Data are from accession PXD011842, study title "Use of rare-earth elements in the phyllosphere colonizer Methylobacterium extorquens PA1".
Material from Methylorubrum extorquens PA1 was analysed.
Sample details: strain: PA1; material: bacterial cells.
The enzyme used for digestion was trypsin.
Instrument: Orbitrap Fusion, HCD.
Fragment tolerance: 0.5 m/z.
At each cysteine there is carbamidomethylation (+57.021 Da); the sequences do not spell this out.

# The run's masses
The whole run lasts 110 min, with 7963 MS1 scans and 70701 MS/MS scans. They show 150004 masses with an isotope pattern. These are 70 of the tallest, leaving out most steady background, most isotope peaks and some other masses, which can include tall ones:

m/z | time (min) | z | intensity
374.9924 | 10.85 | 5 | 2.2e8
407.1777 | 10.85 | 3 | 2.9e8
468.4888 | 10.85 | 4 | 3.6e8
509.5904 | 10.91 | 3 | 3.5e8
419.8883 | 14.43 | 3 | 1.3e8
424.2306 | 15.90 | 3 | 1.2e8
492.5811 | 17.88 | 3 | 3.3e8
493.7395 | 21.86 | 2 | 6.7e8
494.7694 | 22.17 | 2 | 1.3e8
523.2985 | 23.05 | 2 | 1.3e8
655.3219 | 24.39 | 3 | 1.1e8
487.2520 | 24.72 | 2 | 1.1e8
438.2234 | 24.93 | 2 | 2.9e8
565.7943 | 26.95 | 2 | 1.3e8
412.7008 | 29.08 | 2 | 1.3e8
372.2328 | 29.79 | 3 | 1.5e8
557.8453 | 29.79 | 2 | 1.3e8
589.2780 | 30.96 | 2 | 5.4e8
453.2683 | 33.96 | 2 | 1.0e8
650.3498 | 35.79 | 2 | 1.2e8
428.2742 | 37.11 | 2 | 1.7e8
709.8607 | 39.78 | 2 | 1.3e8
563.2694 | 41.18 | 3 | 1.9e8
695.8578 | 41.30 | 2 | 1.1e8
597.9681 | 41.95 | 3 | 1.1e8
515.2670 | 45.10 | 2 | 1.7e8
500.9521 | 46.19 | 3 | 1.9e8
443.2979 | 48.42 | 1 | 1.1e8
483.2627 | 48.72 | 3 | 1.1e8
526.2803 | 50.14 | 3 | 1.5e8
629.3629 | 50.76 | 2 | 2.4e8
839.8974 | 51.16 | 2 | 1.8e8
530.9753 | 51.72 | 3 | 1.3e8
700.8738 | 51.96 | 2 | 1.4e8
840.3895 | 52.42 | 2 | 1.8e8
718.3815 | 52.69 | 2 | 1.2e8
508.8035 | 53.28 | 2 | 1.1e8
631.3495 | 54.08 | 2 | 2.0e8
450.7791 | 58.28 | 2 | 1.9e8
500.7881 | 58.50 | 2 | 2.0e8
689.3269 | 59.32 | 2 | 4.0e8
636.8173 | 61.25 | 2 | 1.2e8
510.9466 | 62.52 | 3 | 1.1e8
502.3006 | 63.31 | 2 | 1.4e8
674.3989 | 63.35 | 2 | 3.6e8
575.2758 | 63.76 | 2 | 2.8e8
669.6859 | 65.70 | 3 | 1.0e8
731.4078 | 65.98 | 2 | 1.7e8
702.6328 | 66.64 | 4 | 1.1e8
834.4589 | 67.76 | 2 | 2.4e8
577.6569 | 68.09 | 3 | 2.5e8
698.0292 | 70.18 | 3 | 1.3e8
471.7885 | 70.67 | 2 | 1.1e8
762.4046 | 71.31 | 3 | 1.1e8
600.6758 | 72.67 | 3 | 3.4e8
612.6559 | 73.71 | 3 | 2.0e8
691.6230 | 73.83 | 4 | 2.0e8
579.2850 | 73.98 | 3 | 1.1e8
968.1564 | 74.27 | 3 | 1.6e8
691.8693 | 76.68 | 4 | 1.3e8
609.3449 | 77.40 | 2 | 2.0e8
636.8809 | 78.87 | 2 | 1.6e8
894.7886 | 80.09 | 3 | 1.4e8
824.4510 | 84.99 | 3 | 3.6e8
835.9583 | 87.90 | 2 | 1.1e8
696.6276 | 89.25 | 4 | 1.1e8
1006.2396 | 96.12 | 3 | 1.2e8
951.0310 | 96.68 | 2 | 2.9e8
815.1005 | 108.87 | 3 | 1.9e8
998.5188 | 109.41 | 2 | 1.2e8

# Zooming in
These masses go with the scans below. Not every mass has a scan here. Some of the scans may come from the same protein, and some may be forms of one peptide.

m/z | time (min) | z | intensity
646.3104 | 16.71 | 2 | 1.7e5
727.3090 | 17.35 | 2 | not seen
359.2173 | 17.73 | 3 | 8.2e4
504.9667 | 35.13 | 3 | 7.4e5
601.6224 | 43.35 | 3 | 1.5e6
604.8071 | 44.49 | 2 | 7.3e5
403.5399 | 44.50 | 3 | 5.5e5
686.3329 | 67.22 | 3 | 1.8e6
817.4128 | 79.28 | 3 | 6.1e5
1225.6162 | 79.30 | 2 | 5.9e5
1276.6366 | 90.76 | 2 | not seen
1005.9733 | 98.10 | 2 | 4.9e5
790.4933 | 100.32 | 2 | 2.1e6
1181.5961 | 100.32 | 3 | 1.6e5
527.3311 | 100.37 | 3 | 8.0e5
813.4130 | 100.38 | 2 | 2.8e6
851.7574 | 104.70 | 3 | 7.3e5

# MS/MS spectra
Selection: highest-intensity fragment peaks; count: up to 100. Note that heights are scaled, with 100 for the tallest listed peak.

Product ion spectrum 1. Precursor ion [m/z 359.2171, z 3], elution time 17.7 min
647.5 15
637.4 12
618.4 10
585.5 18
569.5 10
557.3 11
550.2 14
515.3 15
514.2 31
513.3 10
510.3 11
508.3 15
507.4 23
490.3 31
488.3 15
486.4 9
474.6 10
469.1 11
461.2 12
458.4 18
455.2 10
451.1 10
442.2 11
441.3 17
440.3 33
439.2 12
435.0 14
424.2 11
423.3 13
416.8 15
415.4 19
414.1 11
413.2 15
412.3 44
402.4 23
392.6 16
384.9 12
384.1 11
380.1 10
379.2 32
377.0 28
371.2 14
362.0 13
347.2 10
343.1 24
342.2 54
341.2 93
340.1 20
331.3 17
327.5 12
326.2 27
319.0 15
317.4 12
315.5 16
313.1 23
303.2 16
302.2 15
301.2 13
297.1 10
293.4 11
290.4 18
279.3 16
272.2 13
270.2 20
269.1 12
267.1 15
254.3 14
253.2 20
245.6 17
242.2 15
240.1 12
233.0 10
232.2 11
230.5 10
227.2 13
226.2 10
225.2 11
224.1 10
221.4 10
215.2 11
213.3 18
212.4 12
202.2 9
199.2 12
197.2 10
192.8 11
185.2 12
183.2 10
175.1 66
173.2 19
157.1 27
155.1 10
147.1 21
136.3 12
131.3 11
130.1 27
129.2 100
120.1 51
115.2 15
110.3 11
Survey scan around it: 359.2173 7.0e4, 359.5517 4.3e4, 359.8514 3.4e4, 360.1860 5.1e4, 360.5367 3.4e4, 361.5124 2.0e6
Marked peaks: y1 = 147.1, y2 = 303.2, y4 = 507.4, b2 = 270.2, b3 = 341.2, b4 = 440.3, a1 or y1-H2O = 129.2, immonium F = 120.1
Possible sequences: {"RIAVEFGRK": 0.65}
From: cellulase (TK0001_4697, A0A2N9AVD0, Methylorubrum extorquens), if the peptide is right

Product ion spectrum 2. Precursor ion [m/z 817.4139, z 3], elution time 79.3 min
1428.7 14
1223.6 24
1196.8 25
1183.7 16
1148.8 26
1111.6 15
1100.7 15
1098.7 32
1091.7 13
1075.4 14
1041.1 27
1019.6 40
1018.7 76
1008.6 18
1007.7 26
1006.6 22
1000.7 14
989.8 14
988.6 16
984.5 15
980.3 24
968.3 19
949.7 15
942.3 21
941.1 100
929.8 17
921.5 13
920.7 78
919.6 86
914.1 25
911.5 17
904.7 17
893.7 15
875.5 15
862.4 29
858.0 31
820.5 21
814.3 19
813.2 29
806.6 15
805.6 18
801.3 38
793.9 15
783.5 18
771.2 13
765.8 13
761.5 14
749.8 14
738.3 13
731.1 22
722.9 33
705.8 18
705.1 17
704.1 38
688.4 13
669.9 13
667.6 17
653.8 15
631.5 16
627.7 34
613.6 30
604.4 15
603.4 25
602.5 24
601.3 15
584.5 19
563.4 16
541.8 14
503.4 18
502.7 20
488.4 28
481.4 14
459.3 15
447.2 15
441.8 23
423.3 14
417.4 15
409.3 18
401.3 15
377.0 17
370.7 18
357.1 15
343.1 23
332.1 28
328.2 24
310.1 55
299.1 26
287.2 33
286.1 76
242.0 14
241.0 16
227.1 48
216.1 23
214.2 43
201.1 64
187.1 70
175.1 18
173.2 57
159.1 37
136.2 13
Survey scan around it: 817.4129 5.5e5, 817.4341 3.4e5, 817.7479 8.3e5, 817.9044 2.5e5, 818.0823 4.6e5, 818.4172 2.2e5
Marked peaks: y1 = 175.1, y4 = 488.4, y5 = 603.4, y8 = 919.6, y9 = 1018.7, y13++ = 722.9, b2 = 187.1, b3 = 286.1, b6 = 602.5, b10 = 1006.6, b13++ = 667.6, b9-H2O = 875.5, b10-H2O = 988.6, a2 = 159.1, immonium Y = 136.2, y9 isotope = 1019.6
Possible sequences: {"SVVVGCGAYLPETVVTNTDLAER": 0.99}
From: Beta-ketoacyl-[acyl-carrier-protein] synthase III (fabH, A0A1S1P7V4, Methylorubrum extorquens)

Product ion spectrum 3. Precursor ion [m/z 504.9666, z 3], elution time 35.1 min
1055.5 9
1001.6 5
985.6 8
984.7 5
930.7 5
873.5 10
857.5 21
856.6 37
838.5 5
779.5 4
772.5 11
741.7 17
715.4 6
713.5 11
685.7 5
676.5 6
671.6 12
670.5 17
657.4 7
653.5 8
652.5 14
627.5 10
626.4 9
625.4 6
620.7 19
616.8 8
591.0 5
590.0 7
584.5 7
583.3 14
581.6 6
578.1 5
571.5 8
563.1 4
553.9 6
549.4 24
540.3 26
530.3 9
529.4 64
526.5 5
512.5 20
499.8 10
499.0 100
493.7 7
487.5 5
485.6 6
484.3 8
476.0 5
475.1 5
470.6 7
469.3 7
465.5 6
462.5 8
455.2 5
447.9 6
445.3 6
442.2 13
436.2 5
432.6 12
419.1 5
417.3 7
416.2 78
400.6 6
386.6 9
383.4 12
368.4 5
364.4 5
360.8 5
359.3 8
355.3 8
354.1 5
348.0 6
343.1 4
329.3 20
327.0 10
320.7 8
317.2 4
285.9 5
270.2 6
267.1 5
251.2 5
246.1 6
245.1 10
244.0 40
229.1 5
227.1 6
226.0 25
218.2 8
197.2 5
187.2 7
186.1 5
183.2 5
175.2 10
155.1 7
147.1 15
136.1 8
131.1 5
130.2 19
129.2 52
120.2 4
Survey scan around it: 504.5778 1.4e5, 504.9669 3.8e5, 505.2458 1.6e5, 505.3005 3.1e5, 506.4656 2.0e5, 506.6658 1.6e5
Marked peaks: y1 = 175.2, y3 = 359.3, y4 = 416.2, y5 = 529.4, y7 = 772.5, y9 = 930.7, y10 = 1001.6, b2 = 270.2, b3 = 383.4, b4 = 512.5, b6 = 670.5, b7 = 741.7, b8 = 856.6, b10++ = 549.4, b11++ = 578.1, b6-H2O = 652.5, a1 = 129.2, a3 = 355.3, p-H2O+++ = 499.0, y4 isotope = 417.3, y5 isotope = 530.3, b8 isotope = 857.5
Possible sequences: {"RIIEASADKLGIAR": 0.99}
From: Beta-ketoacyl-[acyl-carrier-protein] synthase III (fabH, A0A1S1P7V4, Methylorubrum extorquens)

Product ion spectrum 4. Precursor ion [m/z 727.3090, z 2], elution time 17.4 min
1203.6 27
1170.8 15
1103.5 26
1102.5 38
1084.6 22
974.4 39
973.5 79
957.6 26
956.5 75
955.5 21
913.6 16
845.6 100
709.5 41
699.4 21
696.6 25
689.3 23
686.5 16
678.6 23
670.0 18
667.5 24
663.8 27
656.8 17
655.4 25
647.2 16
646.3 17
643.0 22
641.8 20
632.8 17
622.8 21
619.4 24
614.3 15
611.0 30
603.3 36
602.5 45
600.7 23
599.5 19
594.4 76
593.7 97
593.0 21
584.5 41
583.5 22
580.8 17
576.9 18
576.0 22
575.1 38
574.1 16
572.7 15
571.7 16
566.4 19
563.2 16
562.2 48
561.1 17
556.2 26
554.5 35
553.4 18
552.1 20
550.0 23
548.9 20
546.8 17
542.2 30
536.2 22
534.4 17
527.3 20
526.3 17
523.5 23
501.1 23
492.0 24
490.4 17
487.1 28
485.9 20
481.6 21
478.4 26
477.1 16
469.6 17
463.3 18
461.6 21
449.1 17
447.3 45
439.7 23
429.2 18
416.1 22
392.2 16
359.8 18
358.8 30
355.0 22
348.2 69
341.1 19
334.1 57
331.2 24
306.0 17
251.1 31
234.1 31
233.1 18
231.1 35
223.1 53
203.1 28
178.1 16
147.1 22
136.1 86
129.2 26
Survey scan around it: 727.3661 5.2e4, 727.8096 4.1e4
Marked peaks: none
Possible sequences: unassigned

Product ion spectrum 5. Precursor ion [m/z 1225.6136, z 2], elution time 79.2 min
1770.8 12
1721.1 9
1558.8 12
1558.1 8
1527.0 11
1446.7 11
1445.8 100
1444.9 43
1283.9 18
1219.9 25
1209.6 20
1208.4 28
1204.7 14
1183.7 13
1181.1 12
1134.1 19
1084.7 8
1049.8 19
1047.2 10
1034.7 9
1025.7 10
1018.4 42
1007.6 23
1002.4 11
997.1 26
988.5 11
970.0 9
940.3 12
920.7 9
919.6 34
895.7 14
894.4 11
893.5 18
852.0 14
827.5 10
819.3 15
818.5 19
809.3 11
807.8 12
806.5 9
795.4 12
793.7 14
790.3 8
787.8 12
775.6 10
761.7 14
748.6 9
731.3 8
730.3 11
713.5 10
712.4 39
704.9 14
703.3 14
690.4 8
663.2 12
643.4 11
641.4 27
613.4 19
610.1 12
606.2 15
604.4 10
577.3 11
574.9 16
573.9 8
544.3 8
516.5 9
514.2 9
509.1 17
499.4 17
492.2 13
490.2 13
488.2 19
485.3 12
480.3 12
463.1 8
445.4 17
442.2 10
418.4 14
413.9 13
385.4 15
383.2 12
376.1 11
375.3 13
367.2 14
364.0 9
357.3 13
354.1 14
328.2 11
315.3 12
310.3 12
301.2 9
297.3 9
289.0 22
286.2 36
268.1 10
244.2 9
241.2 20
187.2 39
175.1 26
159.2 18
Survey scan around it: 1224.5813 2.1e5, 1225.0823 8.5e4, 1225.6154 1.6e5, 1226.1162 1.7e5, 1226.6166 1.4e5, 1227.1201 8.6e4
Same neutral mass as scan 2, at another charge and at about the same time. The peaks in common include that scan's b2, b3, y1, y4, y8 and y9.
Marked peaks: y1 = 175.1, y3 = 375.3, y4 = 488.2, y7 = 818.5, y8 = 919.6, y9 = 1018.4, y11++ = 610.1, y13 = 1444.9, y14 = 1558.1, y15 = 1721.1, b2 = 187.2, b3 = 286.2, b4 = 385.4, b5 = 442.2, b8 = 730.3, b9 = 893.5, b3-H2O = 268.1, b7-H2O = 641.4, b8-H2O = 712.4, b10-H2O = 988.5, a2 = 159.2, a4 or y3-H2O = 357.3, b8-H2O isotope = 713.5, b9 isotope = 894.4, y8 isotope = 920.7
Possible sequences: {"SVVVGCGAYLPETVVTNTDLAER": 0.99}
From: Beta-ketoacyl-[acyl-carrier-protein] synthase III (fabH, A0A1S1P7V4, Methylorubrum extorquens)

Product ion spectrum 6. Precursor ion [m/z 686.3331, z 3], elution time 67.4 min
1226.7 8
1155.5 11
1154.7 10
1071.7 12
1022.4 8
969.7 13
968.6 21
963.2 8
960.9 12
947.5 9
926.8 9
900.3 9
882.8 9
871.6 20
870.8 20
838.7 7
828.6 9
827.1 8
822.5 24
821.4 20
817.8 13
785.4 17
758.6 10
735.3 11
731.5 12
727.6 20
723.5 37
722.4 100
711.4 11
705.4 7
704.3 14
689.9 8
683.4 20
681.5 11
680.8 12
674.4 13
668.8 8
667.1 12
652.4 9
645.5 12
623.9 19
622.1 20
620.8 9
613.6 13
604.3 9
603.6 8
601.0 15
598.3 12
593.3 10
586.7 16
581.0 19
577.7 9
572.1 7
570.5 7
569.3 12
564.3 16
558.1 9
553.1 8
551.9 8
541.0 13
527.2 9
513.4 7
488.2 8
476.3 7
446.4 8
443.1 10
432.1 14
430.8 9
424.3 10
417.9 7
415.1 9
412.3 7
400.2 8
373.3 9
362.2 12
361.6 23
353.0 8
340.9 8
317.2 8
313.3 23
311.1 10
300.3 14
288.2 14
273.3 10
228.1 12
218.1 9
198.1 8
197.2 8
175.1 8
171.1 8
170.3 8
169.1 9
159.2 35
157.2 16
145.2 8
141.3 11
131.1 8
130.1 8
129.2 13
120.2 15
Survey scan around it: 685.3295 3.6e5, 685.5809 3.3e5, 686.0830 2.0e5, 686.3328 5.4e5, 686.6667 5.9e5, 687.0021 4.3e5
Marked peaks: y1 = 175.1, y2++ = 145.2, y4 = 488.2, y6 = 722.4, y7 = 821.4, y8 = 968.6, y9 = 1154.7, y10++ = 613.6, y12++ = 727.6, b4 = 317.2, b7 = 604.3, y1-H2O = 157.2, b3-H2O = 198.1, b5-H2O = 400.2, a2 = 131.1, immonium F = 120.2, y6 isotope = 723.5, y8 isotope = 969.7
Possible sequences: {"ASGTTADDLAWFVPHQANR": 0.99}
From: Beta-ketoacyl-[acyl-carrier-protein] synthase III (fabH, A0A1S1P7V4, Methylorubrum extorquens)

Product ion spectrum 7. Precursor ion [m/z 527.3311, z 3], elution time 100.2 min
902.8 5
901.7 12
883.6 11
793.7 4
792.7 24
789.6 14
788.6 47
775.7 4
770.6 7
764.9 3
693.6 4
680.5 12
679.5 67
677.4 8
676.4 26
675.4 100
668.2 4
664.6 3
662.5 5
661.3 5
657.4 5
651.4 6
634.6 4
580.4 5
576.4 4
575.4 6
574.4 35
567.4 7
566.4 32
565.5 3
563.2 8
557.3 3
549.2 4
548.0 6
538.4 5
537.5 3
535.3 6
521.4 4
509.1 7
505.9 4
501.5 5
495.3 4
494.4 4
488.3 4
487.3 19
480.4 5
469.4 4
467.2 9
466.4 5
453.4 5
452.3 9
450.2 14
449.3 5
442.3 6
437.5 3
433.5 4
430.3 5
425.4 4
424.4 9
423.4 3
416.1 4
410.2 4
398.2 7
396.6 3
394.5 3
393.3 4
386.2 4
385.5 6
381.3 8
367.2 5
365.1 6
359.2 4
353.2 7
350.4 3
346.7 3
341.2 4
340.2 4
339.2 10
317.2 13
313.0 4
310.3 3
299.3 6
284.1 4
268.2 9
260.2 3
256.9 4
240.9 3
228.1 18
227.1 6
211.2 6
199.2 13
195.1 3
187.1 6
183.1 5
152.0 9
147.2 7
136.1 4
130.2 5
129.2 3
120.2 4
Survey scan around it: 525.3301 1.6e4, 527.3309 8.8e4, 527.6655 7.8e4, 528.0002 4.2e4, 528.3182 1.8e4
Marked peaks: y1 = 147.2, y2 = 260.2, y3 = 317.2, y4 = 430.3, y5 = 487.3, y6 = 574.4, y7 = 675.4, y8 = 788.6, y9 = 901.7, b2 = 228.1, b6 = 566.4, b7 = 679.5, b8 = 792.7, y7-H2O = 657.4, y9-H2O = 883.6, b2-NH3 = 211.2, y5 isotope = 488.3, b6 isotope = 567.4, y6 isotope = 575.4, y7 isotope = 676.4, b7 isotope = 680.5, y8 isotope = 789.6, b8 isotope = 793.7, y9 isotope = 902.8
Possible sequences: {"VQAPLGILLTSGLGLK": 0.99}
From: Invasion associated locus B family protein (TK0001_5749, A0A2N9AYD7, Methylorubrum extorquens)

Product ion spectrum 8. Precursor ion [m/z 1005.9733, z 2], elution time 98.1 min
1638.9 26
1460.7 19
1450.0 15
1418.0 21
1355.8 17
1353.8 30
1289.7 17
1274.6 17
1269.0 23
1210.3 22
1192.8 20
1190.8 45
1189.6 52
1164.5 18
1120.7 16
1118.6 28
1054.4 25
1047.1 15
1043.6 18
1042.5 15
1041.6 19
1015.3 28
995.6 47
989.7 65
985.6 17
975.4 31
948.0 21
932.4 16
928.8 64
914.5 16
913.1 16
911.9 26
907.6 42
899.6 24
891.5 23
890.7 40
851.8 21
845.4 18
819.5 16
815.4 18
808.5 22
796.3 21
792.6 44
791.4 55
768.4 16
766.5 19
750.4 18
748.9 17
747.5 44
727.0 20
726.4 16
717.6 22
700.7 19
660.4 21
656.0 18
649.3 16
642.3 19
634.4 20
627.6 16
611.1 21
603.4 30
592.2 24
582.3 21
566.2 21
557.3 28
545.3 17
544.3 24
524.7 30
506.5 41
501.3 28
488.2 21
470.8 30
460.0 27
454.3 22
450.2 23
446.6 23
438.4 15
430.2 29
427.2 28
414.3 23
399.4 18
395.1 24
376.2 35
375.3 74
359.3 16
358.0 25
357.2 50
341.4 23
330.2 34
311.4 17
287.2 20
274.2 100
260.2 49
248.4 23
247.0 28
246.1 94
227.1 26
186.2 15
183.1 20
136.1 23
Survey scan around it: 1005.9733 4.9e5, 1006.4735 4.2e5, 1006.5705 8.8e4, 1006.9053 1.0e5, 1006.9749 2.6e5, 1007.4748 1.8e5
Marked peaks: y2 = 260.2, y4 = 430.2, y6 = 660.4, y7 = 791.4, y8 = 890.7, y9 = 989.7, y10 = 1118.6, y11 = 1189.6, b2 = 274.2, b3 = 375.3, b4 = 506.5, b15 = 1638.9, b3-H2O = 357.2, b4-H2O = 488.2, a2 = 246.1, y8 isotope = 891.5
Possible sequences: {"CLTMGCVAEVVMDDGLIK": 0.99}
From: Invasion associated locus B family protein (TK0001_5749, A0A2N9AYD7, Methylorubrum extorquens)

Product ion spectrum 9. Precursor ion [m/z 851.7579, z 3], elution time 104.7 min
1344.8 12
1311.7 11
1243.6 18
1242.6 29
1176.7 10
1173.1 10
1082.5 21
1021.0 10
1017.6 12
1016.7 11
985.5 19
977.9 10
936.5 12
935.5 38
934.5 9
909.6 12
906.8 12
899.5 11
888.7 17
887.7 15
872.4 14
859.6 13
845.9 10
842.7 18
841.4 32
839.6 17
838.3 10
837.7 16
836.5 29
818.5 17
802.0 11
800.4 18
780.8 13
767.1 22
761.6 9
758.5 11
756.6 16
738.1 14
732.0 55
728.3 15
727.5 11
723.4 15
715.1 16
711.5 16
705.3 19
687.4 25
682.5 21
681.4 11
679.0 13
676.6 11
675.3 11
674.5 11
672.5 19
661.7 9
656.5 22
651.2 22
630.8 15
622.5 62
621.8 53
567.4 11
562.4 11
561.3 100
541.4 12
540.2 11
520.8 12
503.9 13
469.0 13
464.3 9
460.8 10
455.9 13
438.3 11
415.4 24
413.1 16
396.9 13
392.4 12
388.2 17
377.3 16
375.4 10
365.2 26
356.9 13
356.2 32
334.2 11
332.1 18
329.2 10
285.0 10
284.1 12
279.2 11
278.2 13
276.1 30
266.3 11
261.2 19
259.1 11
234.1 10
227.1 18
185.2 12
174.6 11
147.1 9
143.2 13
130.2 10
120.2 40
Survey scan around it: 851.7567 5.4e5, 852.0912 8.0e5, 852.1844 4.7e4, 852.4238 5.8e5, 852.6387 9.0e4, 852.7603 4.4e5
Marked peaks: y1 = 147.1, y2 = 278.2, y3 = 365.2, y4 = 464.3, y5 = 561.3, y6 = 674.5, y12 = 1242.6, y12++ = 621.8, y13++ = 672.5, y16++ = 859.6, b4 = 388.2, b7 = 723.4, b8 = 836.5, b9 = 935.5, b10 = 1082.5, b12 = 1311.7, b12++ = 656.5, y1-NH3 = 130.2, b7-H2O or b13++ = 705.3, p-H2O+++ = 845.9, immonium F = 120.2, y5 isotope = 562.4, b9 isotope = 936.5, y12 isotope = 1243.6
Possible sequences: {"N(deam)GSQSTFIVFQTPEEGVGIPVSMK": 0.80, "NGSQ(deam)STFIVFQTPEEGVGIPVSMK": 0.15}
Too few site-determining ions to place the modification firmly.
From: Invasion associated locus B family protein (TK0001_5749, A0A2N9AYD7, Methylorubrum extorquens)

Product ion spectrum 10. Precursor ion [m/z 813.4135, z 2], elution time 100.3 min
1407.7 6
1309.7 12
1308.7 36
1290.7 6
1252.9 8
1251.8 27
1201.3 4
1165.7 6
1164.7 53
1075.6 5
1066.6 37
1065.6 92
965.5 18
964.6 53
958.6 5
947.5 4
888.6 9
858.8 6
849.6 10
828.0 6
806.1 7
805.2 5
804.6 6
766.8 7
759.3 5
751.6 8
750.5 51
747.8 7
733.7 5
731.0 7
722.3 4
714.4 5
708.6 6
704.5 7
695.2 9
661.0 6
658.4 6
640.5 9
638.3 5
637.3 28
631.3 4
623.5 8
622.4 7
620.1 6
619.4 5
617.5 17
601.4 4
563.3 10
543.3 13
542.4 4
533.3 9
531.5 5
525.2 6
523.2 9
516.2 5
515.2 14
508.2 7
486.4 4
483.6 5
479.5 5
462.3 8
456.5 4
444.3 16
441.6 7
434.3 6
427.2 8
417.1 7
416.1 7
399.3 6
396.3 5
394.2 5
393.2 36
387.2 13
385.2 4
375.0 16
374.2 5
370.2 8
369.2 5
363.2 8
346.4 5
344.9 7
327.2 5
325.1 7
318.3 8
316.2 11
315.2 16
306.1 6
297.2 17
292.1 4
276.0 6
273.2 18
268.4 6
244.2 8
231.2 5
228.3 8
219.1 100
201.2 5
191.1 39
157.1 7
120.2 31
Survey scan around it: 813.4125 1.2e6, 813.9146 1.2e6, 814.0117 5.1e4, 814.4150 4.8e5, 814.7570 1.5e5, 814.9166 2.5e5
Marked peaks: y3 = 393.2, y4 = 508.2, y5 = 637.3, y6 = 750.5, y7 = 849.6, y8 = 964.6, y9 = 1065.6, y10 = 1164.7, y11 = 1251.8, y12 = 1308.7, y13 = 1407.7, b2 = 219.1, b3 = 318.3, b5 = 462.3, y1-H2O = 157.1, y5-H2O = 619.4, y8-NH3 = 947.5, y11-H2O++ = 617.5, y12-H2O = 1290.7, b2-H2O = 201.2, b5-H2O = 444.3, b6-H2O = 543.3, b8-H2O = 759.3, a2 = 191.1, a5 = 434.3, a6 or y9++ = 533.3, y3 isotope = 394.2, y5 isotope = 638.3, y6 isotope = 751.6, y8 isotope = 965.5, y9 isotope = 1066.6, y10 isotope = 1165.7, y11 isotope = 1252.9, y12 isotope = 1309.7
Possible sequences: {"FAVGSVTDVIEDAFR": 0.99}
From: Beta-ketoacyl-[acyl-carrier-protein] synthase III (fabH, A0A1S1P7V4, Methylorubrum extorquens)

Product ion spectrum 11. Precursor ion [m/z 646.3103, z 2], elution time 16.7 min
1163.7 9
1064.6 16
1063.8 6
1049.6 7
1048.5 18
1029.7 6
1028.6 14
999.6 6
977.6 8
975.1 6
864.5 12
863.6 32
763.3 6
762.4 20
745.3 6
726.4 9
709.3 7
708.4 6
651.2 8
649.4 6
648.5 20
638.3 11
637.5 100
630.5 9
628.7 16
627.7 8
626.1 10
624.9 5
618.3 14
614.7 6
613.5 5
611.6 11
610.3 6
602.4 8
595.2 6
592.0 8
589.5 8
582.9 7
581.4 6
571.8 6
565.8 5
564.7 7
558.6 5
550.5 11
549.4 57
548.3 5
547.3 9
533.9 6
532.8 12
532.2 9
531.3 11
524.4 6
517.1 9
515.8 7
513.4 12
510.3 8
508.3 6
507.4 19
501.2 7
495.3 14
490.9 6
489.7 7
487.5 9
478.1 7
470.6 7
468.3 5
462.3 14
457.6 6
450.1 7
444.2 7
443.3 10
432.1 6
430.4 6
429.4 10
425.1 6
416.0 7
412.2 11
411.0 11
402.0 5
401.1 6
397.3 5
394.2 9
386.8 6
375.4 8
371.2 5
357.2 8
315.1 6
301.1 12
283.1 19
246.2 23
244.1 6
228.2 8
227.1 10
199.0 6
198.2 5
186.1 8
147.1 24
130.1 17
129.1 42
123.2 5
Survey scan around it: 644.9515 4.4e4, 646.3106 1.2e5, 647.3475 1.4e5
Marked peaks: y1 = 147.1, y2 = 246.2, y3 = 375.4, y4 = 462.3, y5 = 549.4, y6 = 648.5, y7 = 762.4, y8 = 863.6, y10 = 1048.5, y11 = 1163.7, b2 = 244.1, b3 = 301.1, y1-H2O = 129.1, y3-H2O = 357.2, y5-H2O = 531.3, y7-NH3 = 745.3, b2-NH3 = 227.1, b3-H2O = 283.1, b7-NH3 = 726.4, p-H2O++ = 637.5, y5 isotope = 550.5, y6 isotope = 649.4, y7 isotope = 763.3, y8 isotope = 864.5, y10 isotope = 1049.6
Possible sequences: {"QDGQTNVSSEVK": 0.99}
From: CpaD family pilus assembly protein (KEC54_14075, A0AAX3W983, Methylorubrum extorquens)

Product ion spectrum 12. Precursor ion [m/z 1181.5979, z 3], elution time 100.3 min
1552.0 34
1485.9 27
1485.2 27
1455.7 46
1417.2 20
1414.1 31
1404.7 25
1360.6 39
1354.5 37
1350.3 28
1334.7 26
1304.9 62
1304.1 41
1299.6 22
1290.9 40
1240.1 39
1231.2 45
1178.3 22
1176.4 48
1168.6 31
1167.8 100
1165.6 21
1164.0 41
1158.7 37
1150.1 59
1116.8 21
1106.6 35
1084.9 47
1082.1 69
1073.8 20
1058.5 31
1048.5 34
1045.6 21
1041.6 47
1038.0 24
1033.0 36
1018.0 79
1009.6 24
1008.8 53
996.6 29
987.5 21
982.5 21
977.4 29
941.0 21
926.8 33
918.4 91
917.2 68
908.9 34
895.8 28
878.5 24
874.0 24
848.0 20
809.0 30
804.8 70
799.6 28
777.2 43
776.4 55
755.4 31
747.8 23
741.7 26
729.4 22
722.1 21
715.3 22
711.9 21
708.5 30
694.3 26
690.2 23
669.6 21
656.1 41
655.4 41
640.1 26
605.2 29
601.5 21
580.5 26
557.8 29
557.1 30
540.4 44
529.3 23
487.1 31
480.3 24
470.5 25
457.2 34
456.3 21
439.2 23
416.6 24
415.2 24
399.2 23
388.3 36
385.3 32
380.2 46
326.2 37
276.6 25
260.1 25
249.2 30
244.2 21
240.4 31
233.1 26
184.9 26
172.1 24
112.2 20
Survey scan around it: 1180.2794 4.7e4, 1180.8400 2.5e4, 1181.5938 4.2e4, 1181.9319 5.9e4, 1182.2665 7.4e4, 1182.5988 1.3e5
Marked peaks: y2 = 260.1, y20+++ = 669.6, y22++ = 1116.8, y24++ = 1231.2, y25++ = 1304.9, y27+++ = 941.0, b2 = 172.1, b7 = 722.1, b19++ = 996.6, y7-H2O = 729.4, b5-H2O = 456.3, b19-H2O++ = 987.5, y26++ or y13 = 1354.5
Possible sequences: {"NGSQSTFIVFQTPEEGVGIPVSMKGFGPGFDALK picked at isotope +1": 0.75}
From: Invasion associated locus B family protein (TK0001_5749, A0A2N9AYD7, Methylorubrum extorquens), if the peptide is right

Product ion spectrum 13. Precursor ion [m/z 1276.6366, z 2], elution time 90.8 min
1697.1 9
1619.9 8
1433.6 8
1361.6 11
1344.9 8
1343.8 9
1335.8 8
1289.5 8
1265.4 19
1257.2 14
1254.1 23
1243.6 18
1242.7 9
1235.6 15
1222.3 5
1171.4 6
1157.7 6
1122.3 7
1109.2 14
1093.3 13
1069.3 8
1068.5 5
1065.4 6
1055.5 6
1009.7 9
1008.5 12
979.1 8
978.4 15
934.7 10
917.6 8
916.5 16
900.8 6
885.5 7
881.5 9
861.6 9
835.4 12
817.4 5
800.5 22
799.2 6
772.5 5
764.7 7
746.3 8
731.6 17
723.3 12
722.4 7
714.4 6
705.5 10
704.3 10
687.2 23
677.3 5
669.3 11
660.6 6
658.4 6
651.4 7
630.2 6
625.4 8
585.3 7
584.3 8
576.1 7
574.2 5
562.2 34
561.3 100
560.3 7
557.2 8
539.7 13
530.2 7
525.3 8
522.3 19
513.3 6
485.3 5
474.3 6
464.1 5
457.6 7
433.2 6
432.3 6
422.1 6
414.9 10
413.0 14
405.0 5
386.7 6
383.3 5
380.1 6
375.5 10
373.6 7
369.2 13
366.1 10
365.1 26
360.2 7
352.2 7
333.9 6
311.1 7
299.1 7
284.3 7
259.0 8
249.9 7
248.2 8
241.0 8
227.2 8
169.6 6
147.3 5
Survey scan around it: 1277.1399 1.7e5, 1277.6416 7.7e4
Marked peaks: y1 = 147.3, y3 = 365.1, y4 = 464.1, y5 = 561.3, y7 = 731.6, y12 = 1242.7, y13 = 1343.8, b3 = 259.0, b5 = 474.3, b7 = 722.4, b8 = 835.4, b9 = 934.7, y7-NH3 = 714.4, b3-H2O = 241.0, b4-H2O = 369.2, b6-H2O = 557.2, b7-H2O = 704.3, b8-H2O = 817.4, b9-H2O = 916.5, y5 isotope = 562.2, y13 isotope = 1344.9
Possible sequences: {"NGSQSTFIVFQTPEEGVGIPVSMK": 0.99}
From: Invasion associated locus B family protein (TK0001_5749, A0A2N9AYD7, Methylorubrum extorquens)

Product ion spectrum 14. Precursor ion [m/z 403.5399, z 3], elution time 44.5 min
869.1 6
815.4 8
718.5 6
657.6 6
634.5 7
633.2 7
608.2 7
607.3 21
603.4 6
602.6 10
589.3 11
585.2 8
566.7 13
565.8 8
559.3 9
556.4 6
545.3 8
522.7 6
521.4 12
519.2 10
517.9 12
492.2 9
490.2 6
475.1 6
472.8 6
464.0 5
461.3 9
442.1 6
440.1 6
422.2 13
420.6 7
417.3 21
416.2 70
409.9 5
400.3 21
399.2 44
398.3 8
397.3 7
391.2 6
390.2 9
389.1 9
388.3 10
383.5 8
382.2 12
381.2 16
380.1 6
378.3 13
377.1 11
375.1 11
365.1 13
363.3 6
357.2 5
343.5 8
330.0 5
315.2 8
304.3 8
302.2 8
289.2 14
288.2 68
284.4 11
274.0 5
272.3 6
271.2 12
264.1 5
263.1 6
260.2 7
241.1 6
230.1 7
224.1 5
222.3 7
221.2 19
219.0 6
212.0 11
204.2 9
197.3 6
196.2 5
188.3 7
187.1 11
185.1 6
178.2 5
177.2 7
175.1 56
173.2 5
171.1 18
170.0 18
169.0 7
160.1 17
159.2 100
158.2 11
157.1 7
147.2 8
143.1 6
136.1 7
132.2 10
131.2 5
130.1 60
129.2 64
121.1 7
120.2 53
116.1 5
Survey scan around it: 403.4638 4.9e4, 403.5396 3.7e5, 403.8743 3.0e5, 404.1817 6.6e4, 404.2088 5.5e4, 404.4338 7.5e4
Marked peaks: y1 = 175.1, y2 = 288.2, y3 = 416.2, y4 = 602.6, b2 = 230.1, b3 = 377.1, b4 = 492.2, b5 = 607.3, b5++ = 304.3, b7++ = 461.3, b8++ = 517.9, y1-NH3 = 158.2, y2-NH3 = 271.2, y3-NH3 = 399.2, b5-H2O = 589.3, b6-H2O++ = 388.3, immonium F = 120.2, immonium W = 159.2, y3 isotope = 417.3, b5 isotope = 608.2
Possible sequences: {"KTFDDWQLR": 0.99}
From: Invasion associated locus B family protein (TK0001_5749, A0A2N9AYD7, Methylorubrum extorquens)

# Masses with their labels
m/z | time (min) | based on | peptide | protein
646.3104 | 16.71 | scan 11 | QDGQTNVSSEVK | CpaD family pilus assembly protein (A0AAX3W983)
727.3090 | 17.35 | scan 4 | not assigned | -
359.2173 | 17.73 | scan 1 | RIAVEFGRK (uncertain) | cellulase (A0A2N9AVD0), if the peptide is right
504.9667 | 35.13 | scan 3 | RIIEASADKLGIAR | fabH
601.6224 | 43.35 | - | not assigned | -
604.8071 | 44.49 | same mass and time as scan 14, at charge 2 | KTFDDWQLR | Invasion associated locus B family protein (A0A2N9AYD7)
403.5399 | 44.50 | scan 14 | KTFDDWQLR | Invasion associated locus B family protein (A0A2N9AYD7)
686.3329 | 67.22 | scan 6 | ASGTTADDLAWFVPHQANR | fabH
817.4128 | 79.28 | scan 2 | SVVVGCGAYLPETVVTNTDLAER | fabH
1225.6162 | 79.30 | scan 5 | SVVVGCGAYLPETVVTNTDLAER | fabH
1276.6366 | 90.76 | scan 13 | NGSQSTFIVFQTPEEGVGIPVSMK | Invasion associated locus B family protein (A0A2N9AYD7)
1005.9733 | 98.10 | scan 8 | CLTMGCVAEVVMDDGLIK | Invasion associated locus B family protein (A0A2N9AYD7)
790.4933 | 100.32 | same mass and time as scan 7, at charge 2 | VQAPLGILLTSGLGLK | Invasion associated locus B family protein (A0A2N9AYD7)
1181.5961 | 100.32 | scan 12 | NGSQSTFIVFQTPEEGVGIPVSMKGFGPGFDALK picked at isotope +1 (uncertain) | Invasion associated locus B family protein (A0A2N9AYD7), if the peptide is right
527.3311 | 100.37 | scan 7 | VQAPLGILLTSGLGLK | Invasion associated locus B family protein (A0A2N9AYD7)
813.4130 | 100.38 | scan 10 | FAVGSVTDVIEDAFR | fabH
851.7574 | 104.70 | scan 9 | N(deam)GSQSTFIVFQTPEEGVGIPVSMK (site uncertain) | Invasion associated locus B family protein (A0A2N9AYD7)

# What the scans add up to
- Scans 2, 3, 5, 6 and 10: 4 peptides of Beta-ketoacyl-[acyl-carrier-protein] synthase III (fabH, A0A1S1P7V4, Methylorubrum extorquens). These scans cover residues 6-28 and 224-271 of its 326 residues.
- Scans 7, 8, 9, 13 and 14: 4 peptides of Invasion associated locus B family protein (TK0001_5749, A0A2N9AYD7, Methylorubrum extorquens). These scans cover residues 44-52, 97-112, 126-143 and 147-170 of its 180 residues. Scan 12 may belong here too.